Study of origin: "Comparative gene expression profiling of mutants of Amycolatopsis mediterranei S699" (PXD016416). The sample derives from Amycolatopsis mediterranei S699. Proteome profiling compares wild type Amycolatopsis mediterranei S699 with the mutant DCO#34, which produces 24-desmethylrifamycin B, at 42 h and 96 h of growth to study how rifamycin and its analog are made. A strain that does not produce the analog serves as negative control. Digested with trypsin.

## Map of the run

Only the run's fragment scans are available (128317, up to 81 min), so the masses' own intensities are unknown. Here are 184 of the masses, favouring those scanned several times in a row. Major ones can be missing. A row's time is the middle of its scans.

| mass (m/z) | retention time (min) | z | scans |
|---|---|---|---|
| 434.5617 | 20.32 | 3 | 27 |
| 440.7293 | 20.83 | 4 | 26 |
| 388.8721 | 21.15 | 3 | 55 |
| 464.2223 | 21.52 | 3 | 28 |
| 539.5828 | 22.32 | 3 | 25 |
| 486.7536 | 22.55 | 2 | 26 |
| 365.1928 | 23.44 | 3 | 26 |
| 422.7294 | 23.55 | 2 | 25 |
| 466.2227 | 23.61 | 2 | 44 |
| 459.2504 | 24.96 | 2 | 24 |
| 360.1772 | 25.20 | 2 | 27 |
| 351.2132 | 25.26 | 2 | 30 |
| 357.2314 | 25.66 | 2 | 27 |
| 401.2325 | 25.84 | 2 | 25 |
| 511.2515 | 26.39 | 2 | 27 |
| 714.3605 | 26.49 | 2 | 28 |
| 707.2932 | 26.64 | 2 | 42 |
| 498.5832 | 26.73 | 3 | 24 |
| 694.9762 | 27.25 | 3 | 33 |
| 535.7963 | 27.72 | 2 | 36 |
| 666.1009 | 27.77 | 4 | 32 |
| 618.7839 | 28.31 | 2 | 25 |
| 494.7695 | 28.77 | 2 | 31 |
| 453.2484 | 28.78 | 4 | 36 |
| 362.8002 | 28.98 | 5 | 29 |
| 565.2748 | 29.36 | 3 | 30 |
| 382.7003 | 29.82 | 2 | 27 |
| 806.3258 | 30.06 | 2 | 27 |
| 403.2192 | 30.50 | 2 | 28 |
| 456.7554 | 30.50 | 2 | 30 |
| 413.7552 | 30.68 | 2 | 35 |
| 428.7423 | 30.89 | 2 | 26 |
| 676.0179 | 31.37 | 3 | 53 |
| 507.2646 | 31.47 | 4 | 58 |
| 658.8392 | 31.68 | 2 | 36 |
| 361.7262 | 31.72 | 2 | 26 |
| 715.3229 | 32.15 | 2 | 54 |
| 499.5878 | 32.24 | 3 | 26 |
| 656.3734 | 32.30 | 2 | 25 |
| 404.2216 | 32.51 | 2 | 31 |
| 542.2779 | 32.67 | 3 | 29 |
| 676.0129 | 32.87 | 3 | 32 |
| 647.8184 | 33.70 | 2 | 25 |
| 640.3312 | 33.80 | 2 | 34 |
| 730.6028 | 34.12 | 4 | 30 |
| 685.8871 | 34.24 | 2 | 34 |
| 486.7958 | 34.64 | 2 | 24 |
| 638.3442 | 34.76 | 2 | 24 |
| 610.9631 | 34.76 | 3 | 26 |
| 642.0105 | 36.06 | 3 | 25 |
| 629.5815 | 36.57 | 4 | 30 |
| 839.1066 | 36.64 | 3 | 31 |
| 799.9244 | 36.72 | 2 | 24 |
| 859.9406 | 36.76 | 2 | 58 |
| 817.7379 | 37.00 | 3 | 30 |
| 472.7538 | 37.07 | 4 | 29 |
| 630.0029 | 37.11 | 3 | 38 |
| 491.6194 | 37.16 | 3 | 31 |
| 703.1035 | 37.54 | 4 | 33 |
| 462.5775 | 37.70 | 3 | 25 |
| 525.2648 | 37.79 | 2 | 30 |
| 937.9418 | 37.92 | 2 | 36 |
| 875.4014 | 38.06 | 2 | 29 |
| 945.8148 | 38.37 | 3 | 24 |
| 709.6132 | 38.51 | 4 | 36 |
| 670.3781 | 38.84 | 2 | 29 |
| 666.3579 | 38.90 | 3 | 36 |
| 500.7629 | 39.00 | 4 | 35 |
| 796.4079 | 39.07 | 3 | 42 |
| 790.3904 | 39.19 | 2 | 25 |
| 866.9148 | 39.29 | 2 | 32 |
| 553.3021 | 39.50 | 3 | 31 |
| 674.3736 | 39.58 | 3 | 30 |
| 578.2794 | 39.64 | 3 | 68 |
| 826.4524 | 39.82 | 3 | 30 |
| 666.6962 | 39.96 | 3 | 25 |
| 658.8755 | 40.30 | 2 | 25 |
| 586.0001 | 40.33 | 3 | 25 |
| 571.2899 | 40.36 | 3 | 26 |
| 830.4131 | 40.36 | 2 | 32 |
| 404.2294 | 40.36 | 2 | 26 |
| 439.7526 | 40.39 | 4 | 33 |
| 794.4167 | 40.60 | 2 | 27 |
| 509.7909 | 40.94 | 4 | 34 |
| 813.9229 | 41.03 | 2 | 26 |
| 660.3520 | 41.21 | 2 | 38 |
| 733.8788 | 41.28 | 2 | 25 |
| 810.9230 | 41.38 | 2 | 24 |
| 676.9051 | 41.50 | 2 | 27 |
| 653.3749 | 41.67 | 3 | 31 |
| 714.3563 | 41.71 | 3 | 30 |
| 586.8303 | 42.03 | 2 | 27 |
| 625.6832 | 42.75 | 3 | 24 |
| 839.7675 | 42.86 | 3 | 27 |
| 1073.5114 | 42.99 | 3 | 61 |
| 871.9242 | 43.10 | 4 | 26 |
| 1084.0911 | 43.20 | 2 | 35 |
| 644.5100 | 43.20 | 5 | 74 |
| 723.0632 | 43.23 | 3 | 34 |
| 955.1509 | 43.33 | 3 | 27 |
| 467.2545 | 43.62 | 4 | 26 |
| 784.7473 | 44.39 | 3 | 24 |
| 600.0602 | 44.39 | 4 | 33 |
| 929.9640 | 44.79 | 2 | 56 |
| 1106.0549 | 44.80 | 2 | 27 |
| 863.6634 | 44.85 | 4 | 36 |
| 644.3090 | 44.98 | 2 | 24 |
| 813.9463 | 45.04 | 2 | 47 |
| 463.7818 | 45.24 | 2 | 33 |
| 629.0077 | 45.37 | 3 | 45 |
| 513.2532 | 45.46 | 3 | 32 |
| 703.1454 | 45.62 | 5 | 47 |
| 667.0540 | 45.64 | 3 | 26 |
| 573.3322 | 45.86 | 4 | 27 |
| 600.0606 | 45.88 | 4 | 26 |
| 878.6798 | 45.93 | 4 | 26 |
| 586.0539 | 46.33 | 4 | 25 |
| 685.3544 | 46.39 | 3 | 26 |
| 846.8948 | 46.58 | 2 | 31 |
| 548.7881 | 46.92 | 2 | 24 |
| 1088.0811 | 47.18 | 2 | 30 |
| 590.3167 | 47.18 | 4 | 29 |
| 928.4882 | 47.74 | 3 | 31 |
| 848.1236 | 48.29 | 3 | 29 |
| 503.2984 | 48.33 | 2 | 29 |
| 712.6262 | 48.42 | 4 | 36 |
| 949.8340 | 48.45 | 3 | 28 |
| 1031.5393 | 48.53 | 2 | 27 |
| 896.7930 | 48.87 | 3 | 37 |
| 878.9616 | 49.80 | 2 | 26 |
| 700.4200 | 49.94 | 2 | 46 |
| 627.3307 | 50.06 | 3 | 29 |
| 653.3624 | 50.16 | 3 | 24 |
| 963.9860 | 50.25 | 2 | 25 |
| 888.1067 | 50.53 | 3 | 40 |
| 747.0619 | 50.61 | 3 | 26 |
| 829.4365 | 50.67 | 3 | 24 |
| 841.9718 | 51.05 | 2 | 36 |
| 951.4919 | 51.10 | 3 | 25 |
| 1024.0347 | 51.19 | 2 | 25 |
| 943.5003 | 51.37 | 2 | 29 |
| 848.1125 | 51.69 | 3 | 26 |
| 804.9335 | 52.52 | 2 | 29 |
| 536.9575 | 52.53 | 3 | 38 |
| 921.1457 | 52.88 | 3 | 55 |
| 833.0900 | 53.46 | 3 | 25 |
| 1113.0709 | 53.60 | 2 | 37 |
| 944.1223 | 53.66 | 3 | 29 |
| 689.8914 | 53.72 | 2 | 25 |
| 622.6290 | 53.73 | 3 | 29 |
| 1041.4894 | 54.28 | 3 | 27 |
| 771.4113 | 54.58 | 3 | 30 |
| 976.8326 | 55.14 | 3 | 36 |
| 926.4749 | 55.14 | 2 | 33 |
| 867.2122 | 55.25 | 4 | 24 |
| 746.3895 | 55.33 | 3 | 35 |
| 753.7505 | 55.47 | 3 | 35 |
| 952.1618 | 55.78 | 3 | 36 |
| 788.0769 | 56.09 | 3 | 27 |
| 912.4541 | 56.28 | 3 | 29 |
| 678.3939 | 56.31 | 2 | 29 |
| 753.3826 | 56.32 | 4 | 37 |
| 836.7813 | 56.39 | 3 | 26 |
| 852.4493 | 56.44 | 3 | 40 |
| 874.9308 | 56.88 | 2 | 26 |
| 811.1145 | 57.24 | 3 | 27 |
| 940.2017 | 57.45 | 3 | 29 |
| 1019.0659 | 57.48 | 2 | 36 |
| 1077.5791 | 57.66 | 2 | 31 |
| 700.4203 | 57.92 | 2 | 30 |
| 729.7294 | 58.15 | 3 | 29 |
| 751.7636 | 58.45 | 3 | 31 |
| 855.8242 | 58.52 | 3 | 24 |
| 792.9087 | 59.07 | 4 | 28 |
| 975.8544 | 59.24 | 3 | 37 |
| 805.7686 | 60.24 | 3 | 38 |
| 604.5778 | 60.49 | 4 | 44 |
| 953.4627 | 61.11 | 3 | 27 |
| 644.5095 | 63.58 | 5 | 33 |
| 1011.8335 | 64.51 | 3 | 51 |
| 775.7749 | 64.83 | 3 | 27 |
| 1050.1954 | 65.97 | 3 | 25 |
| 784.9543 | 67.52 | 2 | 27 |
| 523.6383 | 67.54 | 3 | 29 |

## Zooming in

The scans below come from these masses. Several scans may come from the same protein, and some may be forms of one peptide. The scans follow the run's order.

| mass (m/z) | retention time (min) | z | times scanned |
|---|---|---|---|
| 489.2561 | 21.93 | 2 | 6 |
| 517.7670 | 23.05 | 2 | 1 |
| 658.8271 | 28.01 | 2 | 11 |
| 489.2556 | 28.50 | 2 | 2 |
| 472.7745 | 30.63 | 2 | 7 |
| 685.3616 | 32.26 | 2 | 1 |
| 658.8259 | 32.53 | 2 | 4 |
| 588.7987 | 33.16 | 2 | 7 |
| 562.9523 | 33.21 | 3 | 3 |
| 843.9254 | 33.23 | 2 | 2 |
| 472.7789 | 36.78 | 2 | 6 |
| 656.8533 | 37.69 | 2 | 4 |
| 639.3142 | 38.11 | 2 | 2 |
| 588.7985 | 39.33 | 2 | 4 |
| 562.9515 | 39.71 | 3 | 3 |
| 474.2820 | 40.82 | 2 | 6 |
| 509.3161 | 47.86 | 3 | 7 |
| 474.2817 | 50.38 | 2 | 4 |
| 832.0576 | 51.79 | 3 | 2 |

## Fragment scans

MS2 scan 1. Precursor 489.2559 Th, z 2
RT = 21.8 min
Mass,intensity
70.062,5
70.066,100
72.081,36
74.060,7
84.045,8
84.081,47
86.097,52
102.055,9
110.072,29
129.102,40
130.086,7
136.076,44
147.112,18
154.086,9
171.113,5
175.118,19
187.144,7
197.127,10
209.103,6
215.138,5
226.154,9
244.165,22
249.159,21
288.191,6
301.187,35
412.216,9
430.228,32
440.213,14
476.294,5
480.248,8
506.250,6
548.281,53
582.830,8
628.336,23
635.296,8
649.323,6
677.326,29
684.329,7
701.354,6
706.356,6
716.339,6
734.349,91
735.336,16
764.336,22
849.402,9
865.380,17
Ranked matches:
1. YIRDEGPK	confident, 99%
Source protein: Nucleotide-binding protein RAM_02965 (RAM_02965, A0A9R0NR51)
Peak annotations: y1+ = 147.112, y2+ = 244.165, y3+ = 301.187, y4+ = 430.228, y6+ = 701.354, b4+ = 548.281, b5+ = 677.326, b6+ = 734.349, y1-H2O+ = 129.102, y1-NH3+ = 130.086, y2-H2O+ = 226.154, y4-H2O+ = 412.216, y6-NH3+ = 684.329, b6-H2O+ = 716.339, a2+ = 249.159, parent-H2O++ = 480.248, P immonium = 70.066, E-H2O immonium = 84.045, K-NH3 immonium = 84.081, L/I immonium = 86.097, E immonium = 102.055, Y immonium = 136.076

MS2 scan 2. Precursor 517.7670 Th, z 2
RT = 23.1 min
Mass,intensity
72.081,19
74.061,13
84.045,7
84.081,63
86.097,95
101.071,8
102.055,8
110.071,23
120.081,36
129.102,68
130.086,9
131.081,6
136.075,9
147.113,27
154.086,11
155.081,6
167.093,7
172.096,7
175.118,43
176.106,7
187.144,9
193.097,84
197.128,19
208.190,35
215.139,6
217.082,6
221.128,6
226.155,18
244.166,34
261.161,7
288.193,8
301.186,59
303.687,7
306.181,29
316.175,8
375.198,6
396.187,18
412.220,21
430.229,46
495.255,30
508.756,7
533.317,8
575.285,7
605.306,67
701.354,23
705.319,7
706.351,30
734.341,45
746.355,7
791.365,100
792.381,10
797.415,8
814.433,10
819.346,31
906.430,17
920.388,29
Relative to scan 1, this peptide measures about 57.02 Da heavier. The peaks in common include scan 1's y1+, y2+, y3+, y4+ and y6+. Shifted by that mass: scan 1's b4+ to 605.306, b5+ to 734.341, b6+ to 791.365.
Ranked matches:
1. [Carbamidomethyl]-YIRDEGPK	fairly confident, 90%
Source protein: Nucleotide-binding protein RAM_02965 (RAM_02965, A0A9R0NR51)
Peak annotations: y1+ = 147.113, y2+ = 244.166, y3+ = 301.186, y4+ = 430.229, y6+ = 701.354, y7+ = 814.433, b4+ = 605.306, b5+ = 734.341, b6+ = 791.365, b6++ = 396.187, y1-H2O+ = 129.102, y1-NH3+ = 130.086, y2-H2O+ = 226.155, y4-H2O+ = 412.220, y7-NH3+ = 797.415, a1+ = 193.097, a2+ = 306.181, a5+ = 706.351, parent-H2O++ = 508.756, int GP = 155.081, E-H2O immonium = 84.045, K-NH3 immonium = 84.081, L/I immonium = 86.097, E immonium = 102.055, Y immonium = 136.075

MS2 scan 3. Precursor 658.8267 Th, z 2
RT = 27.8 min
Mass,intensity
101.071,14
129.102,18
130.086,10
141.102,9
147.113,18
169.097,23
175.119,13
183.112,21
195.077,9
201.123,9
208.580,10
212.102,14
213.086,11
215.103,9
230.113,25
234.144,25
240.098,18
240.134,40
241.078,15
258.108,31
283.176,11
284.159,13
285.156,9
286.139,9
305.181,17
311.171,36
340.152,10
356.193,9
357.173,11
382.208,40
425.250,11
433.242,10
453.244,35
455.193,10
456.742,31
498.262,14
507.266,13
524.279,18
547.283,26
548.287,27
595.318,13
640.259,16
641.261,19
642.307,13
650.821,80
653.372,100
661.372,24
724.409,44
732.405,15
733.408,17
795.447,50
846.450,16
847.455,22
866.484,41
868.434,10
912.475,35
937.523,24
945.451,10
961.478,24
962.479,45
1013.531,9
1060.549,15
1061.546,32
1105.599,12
Ranked matches:
1. QEVDNALNQASK	confident, 99%
Source protein: Nucleotide-binding protein RAM_02965 (RAM_02965, A0A9R0NR51)
Peak annotations: y1+ = 147.113, y2+ = 234.144, y3+ = 305.181, y4+ = 433.242, y5+ = 547.283, b2+ = 258.108, b3+ = 357.173, y1-H2O+ = 129.102, y1-NH3+ = 130.086, b2-H2O+ = 240.098, b2-NH3+ = 241.078, b3-NH3+ = 340.152, b6-NH3+ = 640.259, a1+ = 101.071, a2+ = 230.113

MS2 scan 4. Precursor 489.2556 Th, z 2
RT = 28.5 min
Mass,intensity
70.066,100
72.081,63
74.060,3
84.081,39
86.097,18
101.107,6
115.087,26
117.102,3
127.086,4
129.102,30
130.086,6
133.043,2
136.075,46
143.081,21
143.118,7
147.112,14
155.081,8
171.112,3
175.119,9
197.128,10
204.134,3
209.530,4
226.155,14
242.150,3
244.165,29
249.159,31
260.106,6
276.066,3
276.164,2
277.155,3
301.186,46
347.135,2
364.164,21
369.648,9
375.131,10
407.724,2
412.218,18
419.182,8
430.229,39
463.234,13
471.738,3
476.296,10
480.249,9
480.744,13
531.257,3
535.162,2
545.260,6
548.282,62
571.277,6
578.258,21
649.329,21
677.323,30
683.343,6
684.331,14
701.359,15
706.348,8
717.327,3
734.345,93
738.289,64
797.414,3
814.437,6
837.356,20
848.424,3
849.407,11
The same precursor as scan 1, but 7 min later. Shared peaks include that scan's b4+, b5+, b6+, y1+, y2+, y3+, y4+ and y6+.
Ranked matches:
1. YIRDEGPK	confident, 99%
Source protein: Nucleotide-binding protein RAM_02965 (RAM_02965, A0A9R0NR51)
Peak annotations: y1+ = 147.112, y2+ = 244.165, y3+ = 301.186, y4+ = 430.229, y5+ = 545.260, y6+ = 701.359, y7+ = 814.437, y7++ = 407.724, b2+ = 277.155, b4+ = 548.282, b5+ = 677.323, b6+ = 734.345, y1-H2O+ = 129.102, y1-NH3+ = 130.086, y2-H2O+ = 226.155, y4-H2O+ = 412.218, y6-H2O+ = 683.343, y6-NH3+ = 684.331, y7-NH3+ = 797.414, b4-NH3+ = 531.257, a2+ = 249.159, a5+ = 649.329, a6+ = 706.348, parent-H2O++ = 480.249, parent-NH3++ = 480.744, int GP-CO = 127.086, int GP = 155.081, P immonium = 70.066, K-NH3 immonium = 84.081, L/I immonium = 86.097, K immonium = 101.107, Y immonium = 136.075
Looks chimeric with: AAVC[Carbamidomethyl]DVC[Carbamidomethyl]GK/2 at m/z 490.22, with b2+ = 143.081, y2+ = 204.134, b3+ = 242.150, y3+ = 364.164, y4+ = 463.234, y5+ = 578.258, y6+ = 738.289, y7+ = 837.356

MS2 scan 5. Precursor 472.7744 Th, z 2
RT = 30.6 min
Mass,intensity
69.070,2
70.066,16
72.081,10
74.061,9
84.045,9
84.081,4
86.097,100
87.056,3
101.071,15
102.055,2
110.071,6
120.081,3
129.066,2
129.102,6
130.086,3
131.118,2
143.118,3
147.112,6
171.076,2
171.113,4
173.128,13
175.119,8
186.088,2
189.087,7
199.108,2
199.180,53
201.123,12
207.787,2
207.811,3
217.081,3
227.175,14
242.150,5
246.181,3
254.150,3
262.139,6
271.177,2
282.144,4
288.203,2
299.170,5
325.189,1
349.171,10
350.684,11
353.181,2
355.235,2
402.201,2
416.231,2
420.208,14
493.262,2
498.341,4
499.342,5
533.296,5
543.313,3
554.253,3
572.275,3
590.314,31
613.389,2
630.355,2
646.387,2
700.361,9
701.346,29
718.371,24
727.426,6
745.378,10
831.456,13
Ranked matches:
1. ILQGIASDK	confident, 99%
Source protein: Nucleotide-binding protein RAM_02965 (RAM_02965, A0A9R0NR51)
Peak annotations: y1+ = 147.112, y2+ = 262.139, y3+ = 349.171, y4+ = 420.208, y5+ = 533.296, y6+ = 590.314, y7+ = 718.371, y8+ = 831.456, y8++ = 416.231, b2+ = 227.175, b3+ = 355.235, y1-H2O+ = 129.102, y1-NH3+ = 130.086, y4-H2O+ = 402.201, y7-H2O+ = 700.361, y7-NH3+ = 701.346, y7-H2O++ = 350.684, a2+ = 199.180, int GI-CO = 143.118, int GI = 171.113, int QG = 186.088, int LQ = 242.150, int LQG = 299.170, Q-NH3 immonium = 84.045, K-NH3 immonium = 84.081, L/I immonium = 86.097, Q immonium = 101.071

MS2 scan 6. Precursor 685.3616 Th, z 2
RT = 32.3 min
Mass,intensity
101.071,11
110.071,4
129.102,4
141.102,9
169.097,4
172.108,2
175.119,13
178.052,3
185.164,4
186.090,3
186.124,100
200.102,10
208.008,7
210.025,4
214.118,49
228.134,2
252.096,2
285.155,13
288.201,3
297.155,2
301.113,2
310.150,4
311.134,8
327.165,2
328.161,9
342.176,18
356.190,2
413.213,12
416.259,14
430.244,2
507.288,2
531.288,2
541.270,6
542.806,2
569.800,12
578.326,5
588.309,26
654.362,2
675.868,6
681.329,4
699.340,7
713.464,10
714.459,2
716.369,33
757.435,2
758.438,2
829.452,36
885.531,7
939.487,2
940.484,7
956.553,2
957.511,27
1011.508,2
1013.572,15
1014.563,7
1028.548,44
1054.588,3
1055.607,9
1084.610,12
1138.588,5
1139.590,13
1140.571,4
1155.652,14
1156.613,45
Ranked matches:
1. [Carbamidomethyl]-GVQAQIQGDQLR	leaning, 70%
2. other	doubtful, 30%
Source protein: Nucleotide-binding protein RAM_02965 (RAM_02965, A0A9R0NR51), if the peptide is right
Peak annotations: y1+ = 175.119, y2+ = 288.201, y3+ = 416.259, y4+ = 531.288, y5+ = 588.309, y6+ = 716.369, y7+ = 829.452, y8+ = 957.511, y9+ = 1028.548, y10+ = 1156.613, b2+ = 214.118, b3+ = 342.176, b4+ = 413.213, b5+ = 541.270, b6+ = 654.362, y6-NH3+ = 699.340, y8-NH3+ = 940.484, y10-H2O+ = 1138.588, y10-NH3+ = 1139.590, y10-H2O++ = 569.800, a2+ = 186.124, int QA-CO = 172.108, int QA = 200.102, int VQ = 228.134, int QGD = 301.113, int QAQ = 328.161, Q immonium = 101.071

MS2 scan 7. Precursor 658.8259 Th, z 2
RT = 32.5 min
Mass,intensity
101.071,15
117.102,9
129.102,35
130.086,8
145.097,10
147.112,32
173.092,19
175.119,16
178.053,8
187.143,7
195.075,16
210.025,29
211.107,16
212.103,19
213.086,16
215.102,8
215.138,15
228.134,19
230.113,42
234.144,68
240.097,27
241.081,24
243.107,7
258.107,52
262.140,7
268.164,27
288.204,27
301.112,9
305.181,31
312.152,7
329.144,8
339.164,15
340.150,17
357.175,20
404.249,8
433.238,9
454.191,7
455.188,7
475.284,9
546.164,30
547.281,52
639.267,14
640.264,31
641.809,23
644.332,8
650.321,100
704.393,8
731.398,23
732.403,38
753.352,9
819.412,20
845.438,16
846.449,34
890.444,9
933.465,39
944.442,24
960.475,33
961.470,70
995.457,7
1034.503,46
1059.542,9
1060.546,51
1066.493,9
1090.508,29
The same precursor as scan 3, but 5 min later. Recurring here: that scan's b2+, b3+, y1+, y2+, y3+, y4+ and y5+.
Ranked matches:
1. QEVDNALNQASK	confident, 99%
Source protein: Nucleotide-binding protein RAM_02965 (RAM_02965, A0A9R0NR51)
Peak annotations: y1+ = 147.112, y2+ = 234.144, y3+ = 305.181, y4+ = 433.238, y5+ = 547.281, y7+ = 731.398, y8+ = 845.438, y9+ = 960.475, y10+ = 1059.542, b2+ = 258.107, b3+ = 357.175, y1-H2O+ = 129.102, y1-NH3+ = 130.086, b2-H2O+ = 240.097, b2-NH3+ = 241.081, b3-H2O+ = 339.164, b3-NH3+ = 340.150, b4-H2O+ = 454.191, b6-H2O+ = 639.267, a1+ = 101.071, a2+ = 230.113, int VD = 215.102, int LN = 228.134, int NQ = 243.107, int DNA = 301.112, int VDN = 329.144

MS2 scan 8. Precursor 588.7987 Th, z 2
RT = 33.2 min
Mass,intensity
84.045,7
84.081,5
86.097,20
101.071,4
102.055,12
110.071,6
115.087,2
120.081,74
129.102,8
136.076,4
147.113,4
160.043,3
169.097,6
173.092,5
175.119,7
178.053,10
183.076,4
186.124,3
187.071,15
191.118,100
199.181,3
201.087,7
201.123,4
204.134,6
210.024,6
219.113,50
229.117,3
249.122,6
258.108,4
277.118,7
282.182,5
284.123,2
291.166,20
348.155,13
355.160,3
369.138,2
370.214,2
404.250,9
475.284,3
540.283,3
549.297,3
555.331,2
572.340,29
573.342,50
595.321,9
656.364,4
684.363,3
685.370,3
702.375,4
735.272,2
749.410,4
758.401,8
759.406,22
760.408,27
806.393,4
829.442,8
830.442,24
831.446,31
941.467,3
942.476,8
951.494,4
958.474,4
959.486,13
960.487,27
Ranked matches:
1. AFEAGEPALSGK	confident, 99%
Source protein: Nucleotide-binding protein RAM_02965 (RAM_02965, A0A9R0NR51)
Peak annotations: y1+ = 147.113, y2+ = 204.134, y3+ = 291.166, y4+ = 404.250, y5+ = 475.284, y6+ = 572.340, y8+ = 758.401, y9+ = 829.442, y10+ = 958.474, b2+ = 219.113, b3+ = 348.155, y1-H2O+ = 129.102, y2-H2O+ = 186.124, y7-NH3+ = 684.363, a2+ = 191.118, int PA = 169.097, int EA-CO = 173.092, int EA-H2O = 183.076, int GE = 187.071, int EA = 201.087, int LS = 201.123, int FE-CO = 249.122, int EAG = 258.108, int FE = 277.118, int PAL = 282.182, int GEP = 284.123, int AGEP = 355.160, E-H2O immonium = 84.045, K-NH3 immonium = 84.081, L/I immonium = 86.097, E immonium = 102.055, F immonium = 120.081

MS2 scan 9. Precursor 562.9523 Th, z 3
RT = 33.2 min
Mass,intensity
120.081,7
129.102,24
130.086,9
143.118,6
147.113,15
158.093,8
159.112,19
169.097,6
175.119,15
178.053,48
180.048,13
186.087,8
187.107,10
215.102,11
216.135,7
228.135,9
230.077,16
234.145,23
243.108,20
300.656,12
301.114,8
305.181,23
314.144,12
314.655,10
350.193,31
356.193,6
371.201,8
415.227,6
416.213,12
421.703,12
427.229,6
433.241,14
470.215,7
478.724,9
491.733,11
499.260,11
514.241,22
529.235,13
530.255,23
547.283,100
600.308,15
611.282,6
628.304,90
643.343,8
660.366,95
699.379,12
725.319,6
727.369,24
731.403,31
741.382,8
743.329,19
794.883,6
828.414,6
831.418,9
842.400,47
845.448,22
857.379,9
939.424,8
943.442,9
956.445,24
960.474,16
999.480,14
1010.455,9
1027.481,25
Compared with scan 3, the neutral mass is about 370.20 Da heavier. Shared peaks include scan 3's y1+, y2+, y3+, y4+ and y5+. Shifted by that mass: that scan's b2+ to 628.304 (b5+ here), b3+ to 727.369 (b6+ here).
Ranked matches:
1. VDRQEVDNALNQASK	confident, 99%
Source protein: Nucleotide-binding protein RAM_02965 (RAM_02965, A0A9R0NR51)
Peak annotations: y1+ = 147.113, y2+ = 234.145, y3+ = 305.181, y4+ = 433.241, y5+ = 547.283, y6+ = 660.366, y7+ = 731.403, y8+ = 845.448, y9+ = 960.474, b2+ = 215.102, b3+ = 371.201, b4+ = 499.260, b5+ = 628.304, b5++ = 314.655, b6+ = 727.369, b7+ = 842.400, b7++ = 421.703, b8+ = 956.445, b8++ = 478.724, b9+ = 1027.481, b9++ = 514.241, y1-H2O+ = 129.102, y1-NH3+ = 130.086, y2-H2O+ = 216.135, y4-H2O+ = 415.227, y4-NH3+ = 416.213, y5-NH3+ = 530.255, y6-NH3+ = 643.343, y8-NH3+ = 828.414, y9-NH3+ = 943.442, b5-NH3+ = 611.282, b8-NH3++ = 470.215, b9-NH3+ = 1010.455, a2+ = 187.107, a5+ = 600.308, a6+ = 699.379, a9+ = 999.480, int NA-CO = 158.093, int NA = 186.087, int LN = 228.135, int DN = 230.077, int NQ = 243.108, int DNA = 301.114, int NQA = 314.144, int LNQ = 356.193, int ALNQ = 427.229, int DRQE = 529.235

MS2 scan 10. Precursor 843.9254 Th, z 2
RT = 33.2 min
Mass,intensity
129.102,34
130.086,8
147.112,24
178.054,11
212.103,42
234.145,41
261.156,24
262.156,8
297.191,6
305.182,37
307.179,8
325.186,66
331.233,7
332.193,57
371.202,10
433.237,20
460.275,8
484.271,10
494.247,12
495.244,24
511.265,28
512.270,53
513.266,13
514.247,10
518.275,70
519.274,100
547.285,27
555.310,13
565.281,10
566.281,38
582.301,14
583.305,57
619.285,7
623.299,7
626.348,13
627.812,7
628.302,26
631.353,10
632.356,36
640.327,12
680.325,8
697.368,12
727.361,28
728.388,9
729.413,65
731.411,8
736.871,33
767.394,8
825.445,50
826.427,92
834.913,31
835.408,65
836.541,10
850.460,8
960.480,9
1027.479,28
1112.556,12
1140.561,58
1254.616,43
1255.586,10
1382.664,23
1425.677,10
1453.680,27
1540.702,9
Same neutral mass as scan 9, at another charge and at about the same time. Shared peaks include that scan's b9++, y1+, y2+, y3+, y4+, y5+, y7+ and y9+.
Ranked matches:
1. VDRQEVDNALNQASK	confident, 99%
Source protein: Nucleotide-binding protein RAM_02965 (RAM_02965, A0A9R0NR51)
Peak annotations: y1+ = 147.112, y2+ = 234.145, y3+ = 305.182, y4+ = 433.237, y5+ = 547.285, y7+ = 731.411, y9+ = 960.480, y13++ = 736.871, b3+ = 371.202, b5+ = 628.302, b6+ = 727.361, b9+ = 1027.479, b9++ = 514.247, b10+ = 1140.561, b11+ = 1254.616, b11++ = 627.812, b12+ = 1382.664, b13+ = 1453.680, y1-H2O+ = 129.102, y1-NH3+ = 130.086, b11-NH3++ = 619.285, parent-H2O++ = 834.913, parent-NH3++ = 835.408

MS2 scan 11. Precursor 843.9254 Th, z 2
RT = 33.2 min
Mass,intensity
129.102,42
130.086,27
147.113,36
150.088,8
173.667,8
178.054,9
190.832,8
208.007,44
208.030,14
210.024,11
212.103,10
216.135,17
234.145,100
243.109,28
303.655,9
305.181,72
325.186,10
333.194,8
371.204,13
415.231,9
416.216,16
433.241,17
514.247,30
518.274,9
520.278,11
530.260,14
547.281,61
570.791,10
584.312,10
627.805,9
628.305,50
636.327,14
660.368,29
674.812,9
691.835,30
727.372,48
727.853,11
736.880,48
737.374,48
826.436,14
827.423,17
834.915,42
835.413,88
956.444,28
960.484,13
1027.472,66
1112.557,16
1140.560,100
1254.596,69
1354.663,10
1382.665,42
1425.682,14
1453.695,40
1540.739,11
The same precursor as scan 10 and at about the same time. The peaks in common include that scan's b13+, y1+, y2+, y3+, y4+, y5+, y9+ and y13++.
Ranked matches:
1. VDRQEVDNALNQASK	confident, 99%
Source protein: Nucleotide-binding protein RAM_02965 (RAM_02965, A0A9R0NR51)
Peak annotations: y1+ = 147.113, y2+ = 234.145, y3+ = 305.181, y4+ = 433.241, y5+ = 547.281, y6+ = 660.368, y9+ = 960.484, y13++ = 736.880, b3+ = 371.204, b5+ = 628.305, b6+ = 727.372, b8+ = 956.444, b9+ = 1027.472, b9++ = 514.247, b10+ = 1140.560, b10++ = 570.791, b11+ = 1254.596, b11++ = 627.805, b12+ = 1382.665, b12++ = 691.835, b13+ = 1453.695, b14+ = 1540.739, y1-H2O+ = 129.102, y1-NH3+ = 130.086, y2-H2O+ = 216.135, y4-H2O+ = 415.231, y4-NH3+ = 416.216, y5-NH3+ = 530.260, y8-H2O+ = 827.423, a12+ = 1354.663, parent-H2O++ = 834.915, parent-NH3++ = 835.413, int NQ = 243.109

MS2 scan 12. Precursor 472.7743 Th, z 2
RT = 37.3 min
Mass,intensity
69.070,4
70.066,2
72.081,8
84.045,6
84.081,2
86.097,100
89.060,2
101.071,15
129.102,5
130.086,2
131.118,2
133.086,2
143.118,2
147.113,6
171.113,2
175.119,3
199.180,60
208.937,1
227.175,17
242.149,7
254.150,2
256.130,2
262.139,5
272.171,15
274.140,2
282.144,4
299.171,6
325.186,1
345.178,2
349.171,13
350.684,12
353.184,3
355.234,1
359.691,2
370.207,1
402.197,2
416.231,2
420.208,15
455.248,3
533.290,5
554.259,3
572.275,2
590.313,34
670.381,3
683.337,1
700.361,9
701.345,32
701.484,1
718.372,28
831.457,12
The same precursor as scan 5, but 7 min later. The peaks in common include scan 5's y2+, y3+, y4+, y5+, y6+, y7+, y8+ and y8++.
Ranked matches:
1. ILQGIASDK	confident, 99%
Source protein: Nucleotide-binding protein RAM_02965 (RAM_02965, A0A9R0NR51)
Peak annotations: y1+ = 147.113, y2+ = 262.139, y3+ = 349.171, y4+ = 420.208, y5+ = 533.290, y6+ = 590.313, y7+ = 718.372, y7++ = 359.691, y8+ = 831.457, y8++ = 416.231, b2+ = 227.175, b3+ = 355.234, y1-H2O+ = 129.102, y1-NH3+ = 130.086, y4-H2O+ = 402.197, y7-H2O+ = 700.361, y7-NH3+ = 701.345, y7-H2O++ = 350.684, a2+ = 199.180, int GI-CO = 143.118, int GI = 171.113, int LQ = 242.149, int LQG = 299.171, int QGIA = 370.207, Q-NH3 immonium = 84.045, K-NH3 immonium = 84.081, L/I immonium = 86.097, Q immonium = 101.071

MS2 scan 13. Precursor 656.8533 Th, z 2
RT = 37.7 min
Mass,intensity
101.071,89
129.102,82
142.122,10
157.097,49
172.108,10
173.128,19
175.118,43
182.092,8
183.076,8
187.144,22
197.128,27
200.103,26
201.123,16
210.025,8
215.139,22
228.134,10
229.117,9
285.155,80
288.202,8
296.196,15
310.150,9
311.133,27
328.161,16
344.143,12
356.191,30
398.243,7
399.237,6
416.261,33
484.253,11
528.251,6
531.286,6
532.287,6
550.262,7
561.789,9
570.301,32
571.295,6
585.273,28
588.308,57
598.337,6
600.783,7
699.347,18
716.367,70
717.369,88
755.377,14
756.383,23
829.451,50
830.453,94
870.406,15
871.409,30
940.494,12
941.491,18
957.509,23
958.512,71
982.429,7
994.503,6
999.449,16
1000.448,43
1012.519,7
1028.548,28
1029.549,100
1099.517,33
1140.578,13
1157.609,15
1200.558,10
Ranked matches:
1. GVQAQIQGDQLR	confident, 99%
Source protein: Nucleotide-binding protein RAM_02965 (RAM_02965, A0A9R0NR51)
Peak annotations: y1+ = 175.118, y2+ = 288.202, y3+ = 416.261, y4+ = 531.286, y5+ = 588.308, y6+ = 716.367, y7+ = 829.451, y8+ = 957.509, y9+ = 1028.548, b2+ = 157.097, b3+ = 285.155, b4+ = 356.191, b5+ = 484.253, y3-NH3+ = 399.237, y5-H2O+ = 570.301, y6-NH3+ = 699.347, a2+ = 129.102, int QAQ = 328.161, Q immonium = 101.071
Looks chimeric with: ITVEDVAGTHDR/2 at m/z 656.83, with b2+ = 215.139, y4+ = 528.251, y5+ = 585.273, y7+ = 755.377, y8+ = 870.406, y9+ = 999.449

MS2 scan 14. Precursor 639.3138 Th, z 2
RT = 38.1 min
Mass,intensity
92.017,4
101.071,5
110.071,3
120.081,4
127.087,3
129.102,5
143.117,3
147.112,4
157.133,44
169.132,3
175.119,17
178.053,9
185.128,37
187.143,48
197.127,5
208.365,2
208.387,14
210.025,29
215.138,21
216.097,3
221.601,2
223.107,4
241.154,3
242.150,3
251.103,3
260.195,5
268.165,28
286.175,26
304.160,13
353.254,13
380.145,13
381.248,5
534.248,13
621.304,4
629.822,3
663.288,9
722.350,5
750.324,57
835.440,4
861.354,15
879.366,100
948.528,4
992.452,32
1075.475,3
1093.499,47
Ranked matches:
1. ALTIESETEER	confident, 99%
Source protein: Nucleotide-binding protein RAM_02965 (RAM_02965, A0A9R0NR51)
Peak annotations: y1+ = 175.119, y2+ = 304.160, y4+ = 534.248, y5+ = 663.288, y6+ = 750.324, y7+ = 879.366, y8+ = 992.452, y9+ = 1093.499, b2+ = 185.128, b3+ = 286.175, y7-H2O+ = 861.354, b3-H2O+ = 268.165, b4-H2O+ = 381.248, a2+ = 157.133, int LT-CO = 187.143, int LT-H2O = 197.127, int LT = 215.138

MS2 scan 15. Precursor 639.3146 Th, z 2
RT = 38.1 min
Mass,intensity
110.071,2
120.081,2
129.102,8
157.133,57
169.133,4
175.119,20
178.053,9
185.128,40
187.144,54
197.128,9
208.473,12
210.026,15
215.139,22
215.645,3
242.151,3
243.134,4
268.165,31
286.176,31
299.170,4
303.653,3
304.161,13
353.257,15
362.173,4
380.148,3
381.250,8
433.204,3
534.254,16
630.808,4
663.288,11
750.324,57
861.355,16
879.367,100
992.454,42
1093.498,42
Same precursor as scan 14 and at about the same time. Shared peaks include that scan's y1+, y2+, y4+, y5+, y6+, y7+, y8+ and y9+.
Ranked matches:
1. ALTIESETEER	confident, 99%
Source protein: Nucleotide-binding protein RAM_02965 (RAM_02965, A0A9R0NR51)
Peak annotations: y1+ = 175.119, y2+ = 304.161, y3+ = 433.204, y4+ = 534.254, y5+ = 663.288, y6+ = 750.324, y7+ = 879.367, y8+ = 992.454, y9+ = 1093.498, b2+ = 185.128, b3+ = 286.176, y7-H2O+ = 861.355, b3-H2O+ = 268.165, b4-H2O+ = 381.250, a2+ = 157.133, int LT-CO = 187.144, int LT-H2O = 197.128, int LT = 215.139, int IE = 243.134

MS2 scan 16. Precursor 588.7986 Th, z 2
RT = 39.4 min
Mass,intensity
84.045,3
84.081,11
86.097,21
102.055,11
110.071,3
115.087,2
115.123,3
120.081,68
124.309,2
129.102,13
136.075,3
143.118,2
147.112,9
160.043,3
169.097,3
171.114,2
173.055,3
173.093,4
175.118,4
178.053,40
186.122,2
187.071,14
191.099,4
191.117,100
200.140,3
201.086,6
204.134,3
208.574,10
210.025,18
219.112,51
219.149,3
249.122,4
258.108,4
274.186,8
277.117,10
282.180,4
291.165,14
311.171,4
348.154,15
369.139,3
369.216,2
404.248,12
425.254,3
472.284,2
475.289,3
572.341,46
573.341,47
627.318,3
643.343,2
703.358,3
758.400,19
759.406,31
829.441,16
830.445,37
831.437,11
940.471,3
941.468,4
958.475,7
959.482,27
Same precursor as scan 8, but 6 min later. Recurring here: that scan's y2+, y3+, y4+, y5+, y6+, y8+, y9+ and y10+.
Ranked matches:
1. AFEAGEPALSGK	confident, 99%
Source protein: Nucleotide-binding protein RAM_02965 (RAM_02965, A0A9R0NR51)
Peak annotations: y1+ = 147.112, y2+ = 204.134, y3+ = 291.165, y4+ = 404.248, y5+ = 475.289, y6+ = 572.341, y8+ = 758.400, y9+ = 829.441, y10+ = 958.475, b2+ = 219.112, b3+ = 348.154, y1-H2O+ = 129.102, y2-H2O+ = 186.122, y10-H2O+ = 940.471, y10-NH3+ = 941.468, a2+ = 191.117, int PA = 169.097, int EA-CO = 173.093, int GE = 187.071, int EA = 201.086, int FE-CO = 249.122, int EAG = 258.108, int FE = 277.117, int PAL = 282.180, E-H2O immonium = 84.045, K-NH3 immonium = 84.081, L/I immonium = 86.097, E immonium = 102.055, F immonium = 120.081

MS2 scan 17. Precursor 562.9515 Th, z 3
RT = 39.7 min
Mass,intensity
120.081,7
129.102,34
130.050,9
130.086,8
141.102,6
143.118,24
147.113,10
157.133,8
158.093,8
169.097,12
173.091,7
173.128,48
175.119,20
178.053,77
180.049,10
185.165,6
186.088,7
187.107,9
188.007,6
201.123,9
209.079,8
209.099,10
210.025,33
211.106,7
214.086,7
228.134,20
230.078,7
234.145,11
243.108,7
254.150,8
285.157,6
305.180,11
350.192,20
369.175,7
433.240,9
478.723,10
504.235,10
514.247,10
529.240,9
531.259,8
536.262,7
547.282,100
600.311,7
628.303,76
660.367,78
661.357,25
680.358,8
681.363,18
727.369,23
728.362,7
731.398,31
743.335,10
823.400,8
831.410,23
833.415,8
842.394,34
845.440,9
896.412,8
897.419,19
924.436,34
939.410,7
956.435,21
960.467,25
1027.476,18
Same precursor as scan 9, but 6 min later. The peaks in common include scan 9's y2+, y3+, y4+, y5+, y6+, y7+, y8+ and y9+.
Ranked matches:
1. VDRQEVDNALNQASK	confident, 99%
Source protein: Nucleotide-binding protein RAM_02965 (RAM_02965, A0A9R0NR51)
Peak annotations: y1+ = 147.113, y2+ = 234.145, y3+ = 305.180, y4+ = 433.240, y5+ = 547.282, y6+ = 660.367, y7+ = 731.398, y8+ = 845.440, y9+ = 960.467, b5+ = 628.303, b6+ = 727.369, b7+ = 842.394, b8+ = 956.435, b8++ = 478.723, b9+ = 1027.476, b9++ = 514.247, y1-H2O+ = 129.102, y1-NH3+ = 130.086, y13-NH3++ = 728.362, b8-NH3+ = 939.410, a2+ = 187.107, a5+ = 600.311, int NA-CO = 158.093, int NA = 186.088, int LN = 228.134, int DN = 230.078, int NQ = 243.108

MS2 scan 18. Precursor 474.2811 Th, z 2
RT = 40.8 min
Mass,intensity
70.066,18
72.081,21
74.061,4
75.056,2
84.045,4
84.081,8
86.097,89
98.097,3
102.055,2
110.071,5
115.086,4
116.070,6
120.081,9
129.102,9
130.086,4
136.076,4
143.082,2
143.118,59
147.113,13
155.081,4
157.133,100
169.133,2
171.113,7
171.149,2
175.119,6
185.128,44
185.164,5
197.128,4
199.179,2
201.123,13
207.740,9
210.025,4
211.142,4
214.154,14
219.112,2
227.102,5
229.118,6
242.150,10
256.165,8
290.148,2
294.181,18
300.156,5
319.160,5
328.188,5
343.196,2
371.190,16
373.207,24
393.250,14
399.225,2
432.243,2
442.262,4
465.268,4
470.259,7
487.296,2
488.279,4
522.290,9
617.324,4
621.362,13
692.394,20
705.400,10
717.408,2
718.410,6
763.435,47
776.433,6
Ranked matches:
1. ALAAVEVFK	confident, 99%
Source protein: Nucleotide-binding protein RAM_02965 (RAM_02965, A0A9R0NR51)
Peak annotations: y1+ = 147.113, y2+ = 294.181, y3+ = 393.250, y4+ = 522.290, y5+ = 621.362, y6+ = 692.394, y7+ = 763.435, b2+ = 185.128, b3+ = 256.165, y1-H2O+ = 129.102, y1-NH3+ = 130.086, a2+ = 157.133, int AA-CO = 115.086, int AA = 143.082, int AV-CO = 143.118, int AV = 171.113, int VE-CO = 201.123, int VE = 229.118, int AAV = 242.150, int AVE = 300.156, int VEV = 328.188, int AAVE = 371.190, int AVEV = 399.225, V immonium = 72.081, E-H2O immonium = 84.045, K-NH3 immonium = 84.081, L/I immonium = 86.097, E immonium = 102.055, F immonium = 120.081

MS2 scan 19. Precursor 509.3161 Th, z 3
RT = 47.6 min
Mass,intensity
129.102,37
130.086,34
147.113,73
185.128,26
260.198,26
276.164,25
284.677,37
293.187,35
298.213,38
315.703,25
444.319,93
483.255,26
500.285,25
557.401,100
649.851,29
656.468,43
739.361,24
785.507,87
Ranked matches:
1. KKDQLQEVIALLK	confident, 99%
Source protein: Nucleotide-binding protein RAM_02965 (RAM_02965, A0A9R0NR51)
Peak annotations: y1+ = 147.113, y2+ = 260.198, y4+ = 444.319, y5+ = 557.401, y6+ = 656.468, y7+ = 785.507, b2++ = 129.102, b4+ = 500.285, y1-NH3+ = 130.086, b4-NH3+ = 483.255, int IA = 185.128, int IAL = 298.213

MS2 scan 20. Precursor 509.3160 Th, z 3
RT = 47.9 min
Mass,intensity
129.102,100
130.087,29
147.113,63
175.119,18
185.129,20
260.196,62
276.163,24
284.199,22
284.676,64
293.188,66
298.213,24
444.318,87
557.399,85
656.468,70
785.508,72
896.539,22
Same precursor as scan 19 and at about the same time. The peaks in common include scan 19's b2++, y1+, y2+, y4+, y5+, y6+ and y7+.
Ranked matches:
1. KKDQLQEVIALLK	confident, 99%
Source protein: Nucleotide-binding protein RAM_02965 (RAM_02965, A0A9R0NR51)
Peak annotations: y1+ = 147.113, y2+ = 260.196, y4+ = 444.318, y5+ = 557.399, y6+ = 656.468, y7+ = 785.508, b2++ = 129.102, y1-NH3+ = 130.087, y8-NH3+ = 896.539, int IA = 185.129, int VIA = 284.199, int IAL = 298.213

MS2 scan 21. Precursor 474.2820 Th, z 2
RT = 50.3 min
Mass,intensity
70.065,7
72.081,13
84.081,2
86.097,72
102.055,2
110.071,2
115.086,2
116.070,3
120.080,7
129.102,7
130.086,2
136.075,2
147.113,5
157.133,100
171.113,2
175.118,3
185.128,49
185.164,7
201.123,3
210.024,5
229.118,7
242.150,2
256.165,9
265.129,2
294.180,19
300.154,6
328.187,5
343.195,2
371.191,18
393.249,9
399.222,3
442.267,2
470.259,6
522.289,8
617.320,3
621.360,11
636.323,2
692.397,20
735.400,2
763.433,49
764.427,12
The same precursor as scan 18, but 10 min later. Recurring here: that scan's b3+, y1+, y2+, y3+, y4+, y5+, y6+ and y7+.
Ranked matches:
1. ALAAVEVFK	confident, 99%
Source protein: Nucleotide-binding protein RAM_02965 (RAM_02965, A0A9R0NR51)
Peak annotations: y1+ = 147.113, y2+ = 294.180, y3+ = 393.249, y4+ = 522.289, y5+ = 621.360, y6+ = 692.397, y7+ = 763.433, b2+ = 185.128, b3+ = 256.165, y1-H2O+ = 129.102, y1-NH3+ = 130.086, a2+ = 157.133, int AV = 171.113, int VE-CO = 201.123, int VE = 229.118, int AAV = 242.150, int AVE = 300.154, int VEV = 328.187, int AAVE = 371.191, int AVEV = 399.222, V immonium = 72.081, K-NH3 immonium = 84.081, L/I immonium = 86.097, E immonium = 102.055, F immonium = 120.080

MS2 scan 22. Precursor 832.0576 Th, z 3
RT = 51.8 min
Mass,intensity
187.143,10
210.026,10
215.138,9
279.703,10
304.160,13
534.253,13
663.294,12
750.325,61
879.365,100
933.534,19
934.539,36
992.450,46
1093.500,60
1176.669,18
Against scan 15, this peptide measures about 1216.54 Da heavier. The peaks in common include that scan's y2+, y4+, y5+, y6+, y7+, y8+ and y9+.
Ranked matches:
1. GTGTTINWAGEEALTIESETEER	fairly confident, 90%
Source protein: Nucleotide-binding protein RAM_02965 (RAM_02965, A0A9R0NR51)
Peak annotations: y2+ = 304.160, y4+ = 534.253, y5+ = 663.294, y6+ = 750.325, y7+ = 879.365, y8+ = 992.450, y9+ = 1093.500, int TI-CO = 187.143, int TI = 215.138

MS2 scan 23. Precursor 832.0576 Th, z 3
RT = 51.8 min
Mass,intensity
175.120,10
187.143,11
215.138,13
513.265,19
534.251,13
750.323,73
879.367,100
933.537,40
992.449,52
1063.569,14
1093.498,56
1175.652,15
Same precursor as scan 22 and at about the same time. Shared peaks include that scan's y4+, y6+, y7+, y8+ and y9+.
Ranked matches:
1. GTGTTINWAGEEALTIESETEER	fairly confident, 90%
Source protein: Nucleotide-binding protein RAM_02965 (RAM_02965, A0A9R0NR51)
Peak annotations: y1+ = 175.120, y4+ = 534.251, y6+ = 750.323, y7+ = 879.367, y8+ = 992.449, y9+ = 1093.498, b6-H2O+ = 513.265, int TI-CO = 187.143, int TI = 215.138

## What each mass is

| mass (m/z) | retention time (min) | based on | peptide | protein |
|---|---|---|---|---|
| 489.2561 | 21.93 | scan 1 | YIRDEGPK | Nucleotide-binding protein RAM_02965 (A0A9R0NR51) |
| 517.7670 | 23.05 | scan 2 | [Carbamidomethyl]-YIRDEGPK | Nucleotide-binding protein RAM_02965 (A0A9R0NR51) |
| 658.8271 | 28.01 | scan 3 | QEVDNALNQASK | Nucleotide-binding protein RAM_02965 (A0A9R0NR51) |
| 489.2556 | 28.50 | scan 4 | YIRDEGPK | Nucleotide-binding protein RAM_02965 (A0A9R0NR51) |
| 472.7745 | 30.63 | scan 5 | ILQGIASDK | Nucleotide-binding protein RAM_02965 (A0A9R0NR51) |
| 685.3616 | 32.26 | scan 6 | [Carbamidomethyl]-GVQAQIQGDQLR (uncertain) | Nucleotide-binding protein RAM_02965 (A0A9R0NR51), if the peptide is right |
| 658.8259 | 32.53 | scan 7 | QEVDNALNQASK | Nucleotide-binding protein RAM_02965 (A0A9R0NR51) |
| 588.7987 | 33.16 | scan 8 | AFEAGEPALSGK | Nucleotide-binding protein RAM_02965 (A0A9R0NR51) |
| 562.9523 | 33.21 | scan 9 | VDRQEVDNALNQASK | Nucleotide-binding protein RAM_02965 (A0A9R0NR51) |
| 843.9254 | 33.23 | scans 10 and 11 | VDRQEVDNALNQASK | Nucleotide-binding protein RAM_02965 (A0A9R0NR51) |
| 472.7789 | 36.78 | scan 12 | ILQGIASDK | Nucleotide-binding protein RAM_02965 (A0A9R0NR51) |
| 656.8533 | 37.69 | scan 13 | GVQAQIQGDQLR | Nucleotide-binding protein RAM_02965 (A0A9R0NR51) |
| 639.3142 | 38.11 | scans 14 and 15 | ALTIESETEER | Nucleotide-binding protein RAM_02965 (A0A9R0NR51) |
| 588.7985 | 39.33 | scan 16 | AFEAGEPALSGK | Nucleotide-binding protein RAM_02965 (A0A9R0NR51) |
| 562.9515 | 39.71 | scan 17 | VDRQEVDNALNQASK | Nucleotide-binding protein RAM_02965 (A0A9R0NR51) |
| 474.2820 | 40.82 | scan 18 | ALAAVEVFK | Nucleotide-binding protein RAM_02965 (A0A9R0NR51) |
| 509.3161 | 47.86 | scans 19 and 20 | KKDQLQEVIALLK | Nucleotide-binding protein RAM_02965 (A0A9R0NR51) |
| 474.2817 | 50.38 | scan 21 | ALAAVEVFK | Nucleotide-binding protein RAM_02965 (A0A9R0NR51) |
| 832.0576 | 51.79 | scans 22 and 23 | GTGTTINWAGEEALTIESETEER | Nucleotide-binding protein RAM_02965 (A0A9R0NR51) |

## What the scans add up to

- Scans 1, 2, 3, 4, 5, 7, 8, 9, 10, 11, 12, 13, 14, 15, 16, 17, 18, 19, 20, 21, 22 and 23: 10 peptides of Nucleotide-binding protein RAM_02965 (RAM_02965, A0A9R0NR51). These scans cover residues 12-26, 36-67, 79-90, 98-106, 113-132 and 137-149 of its 163 residues. Scan 6 may belong here too.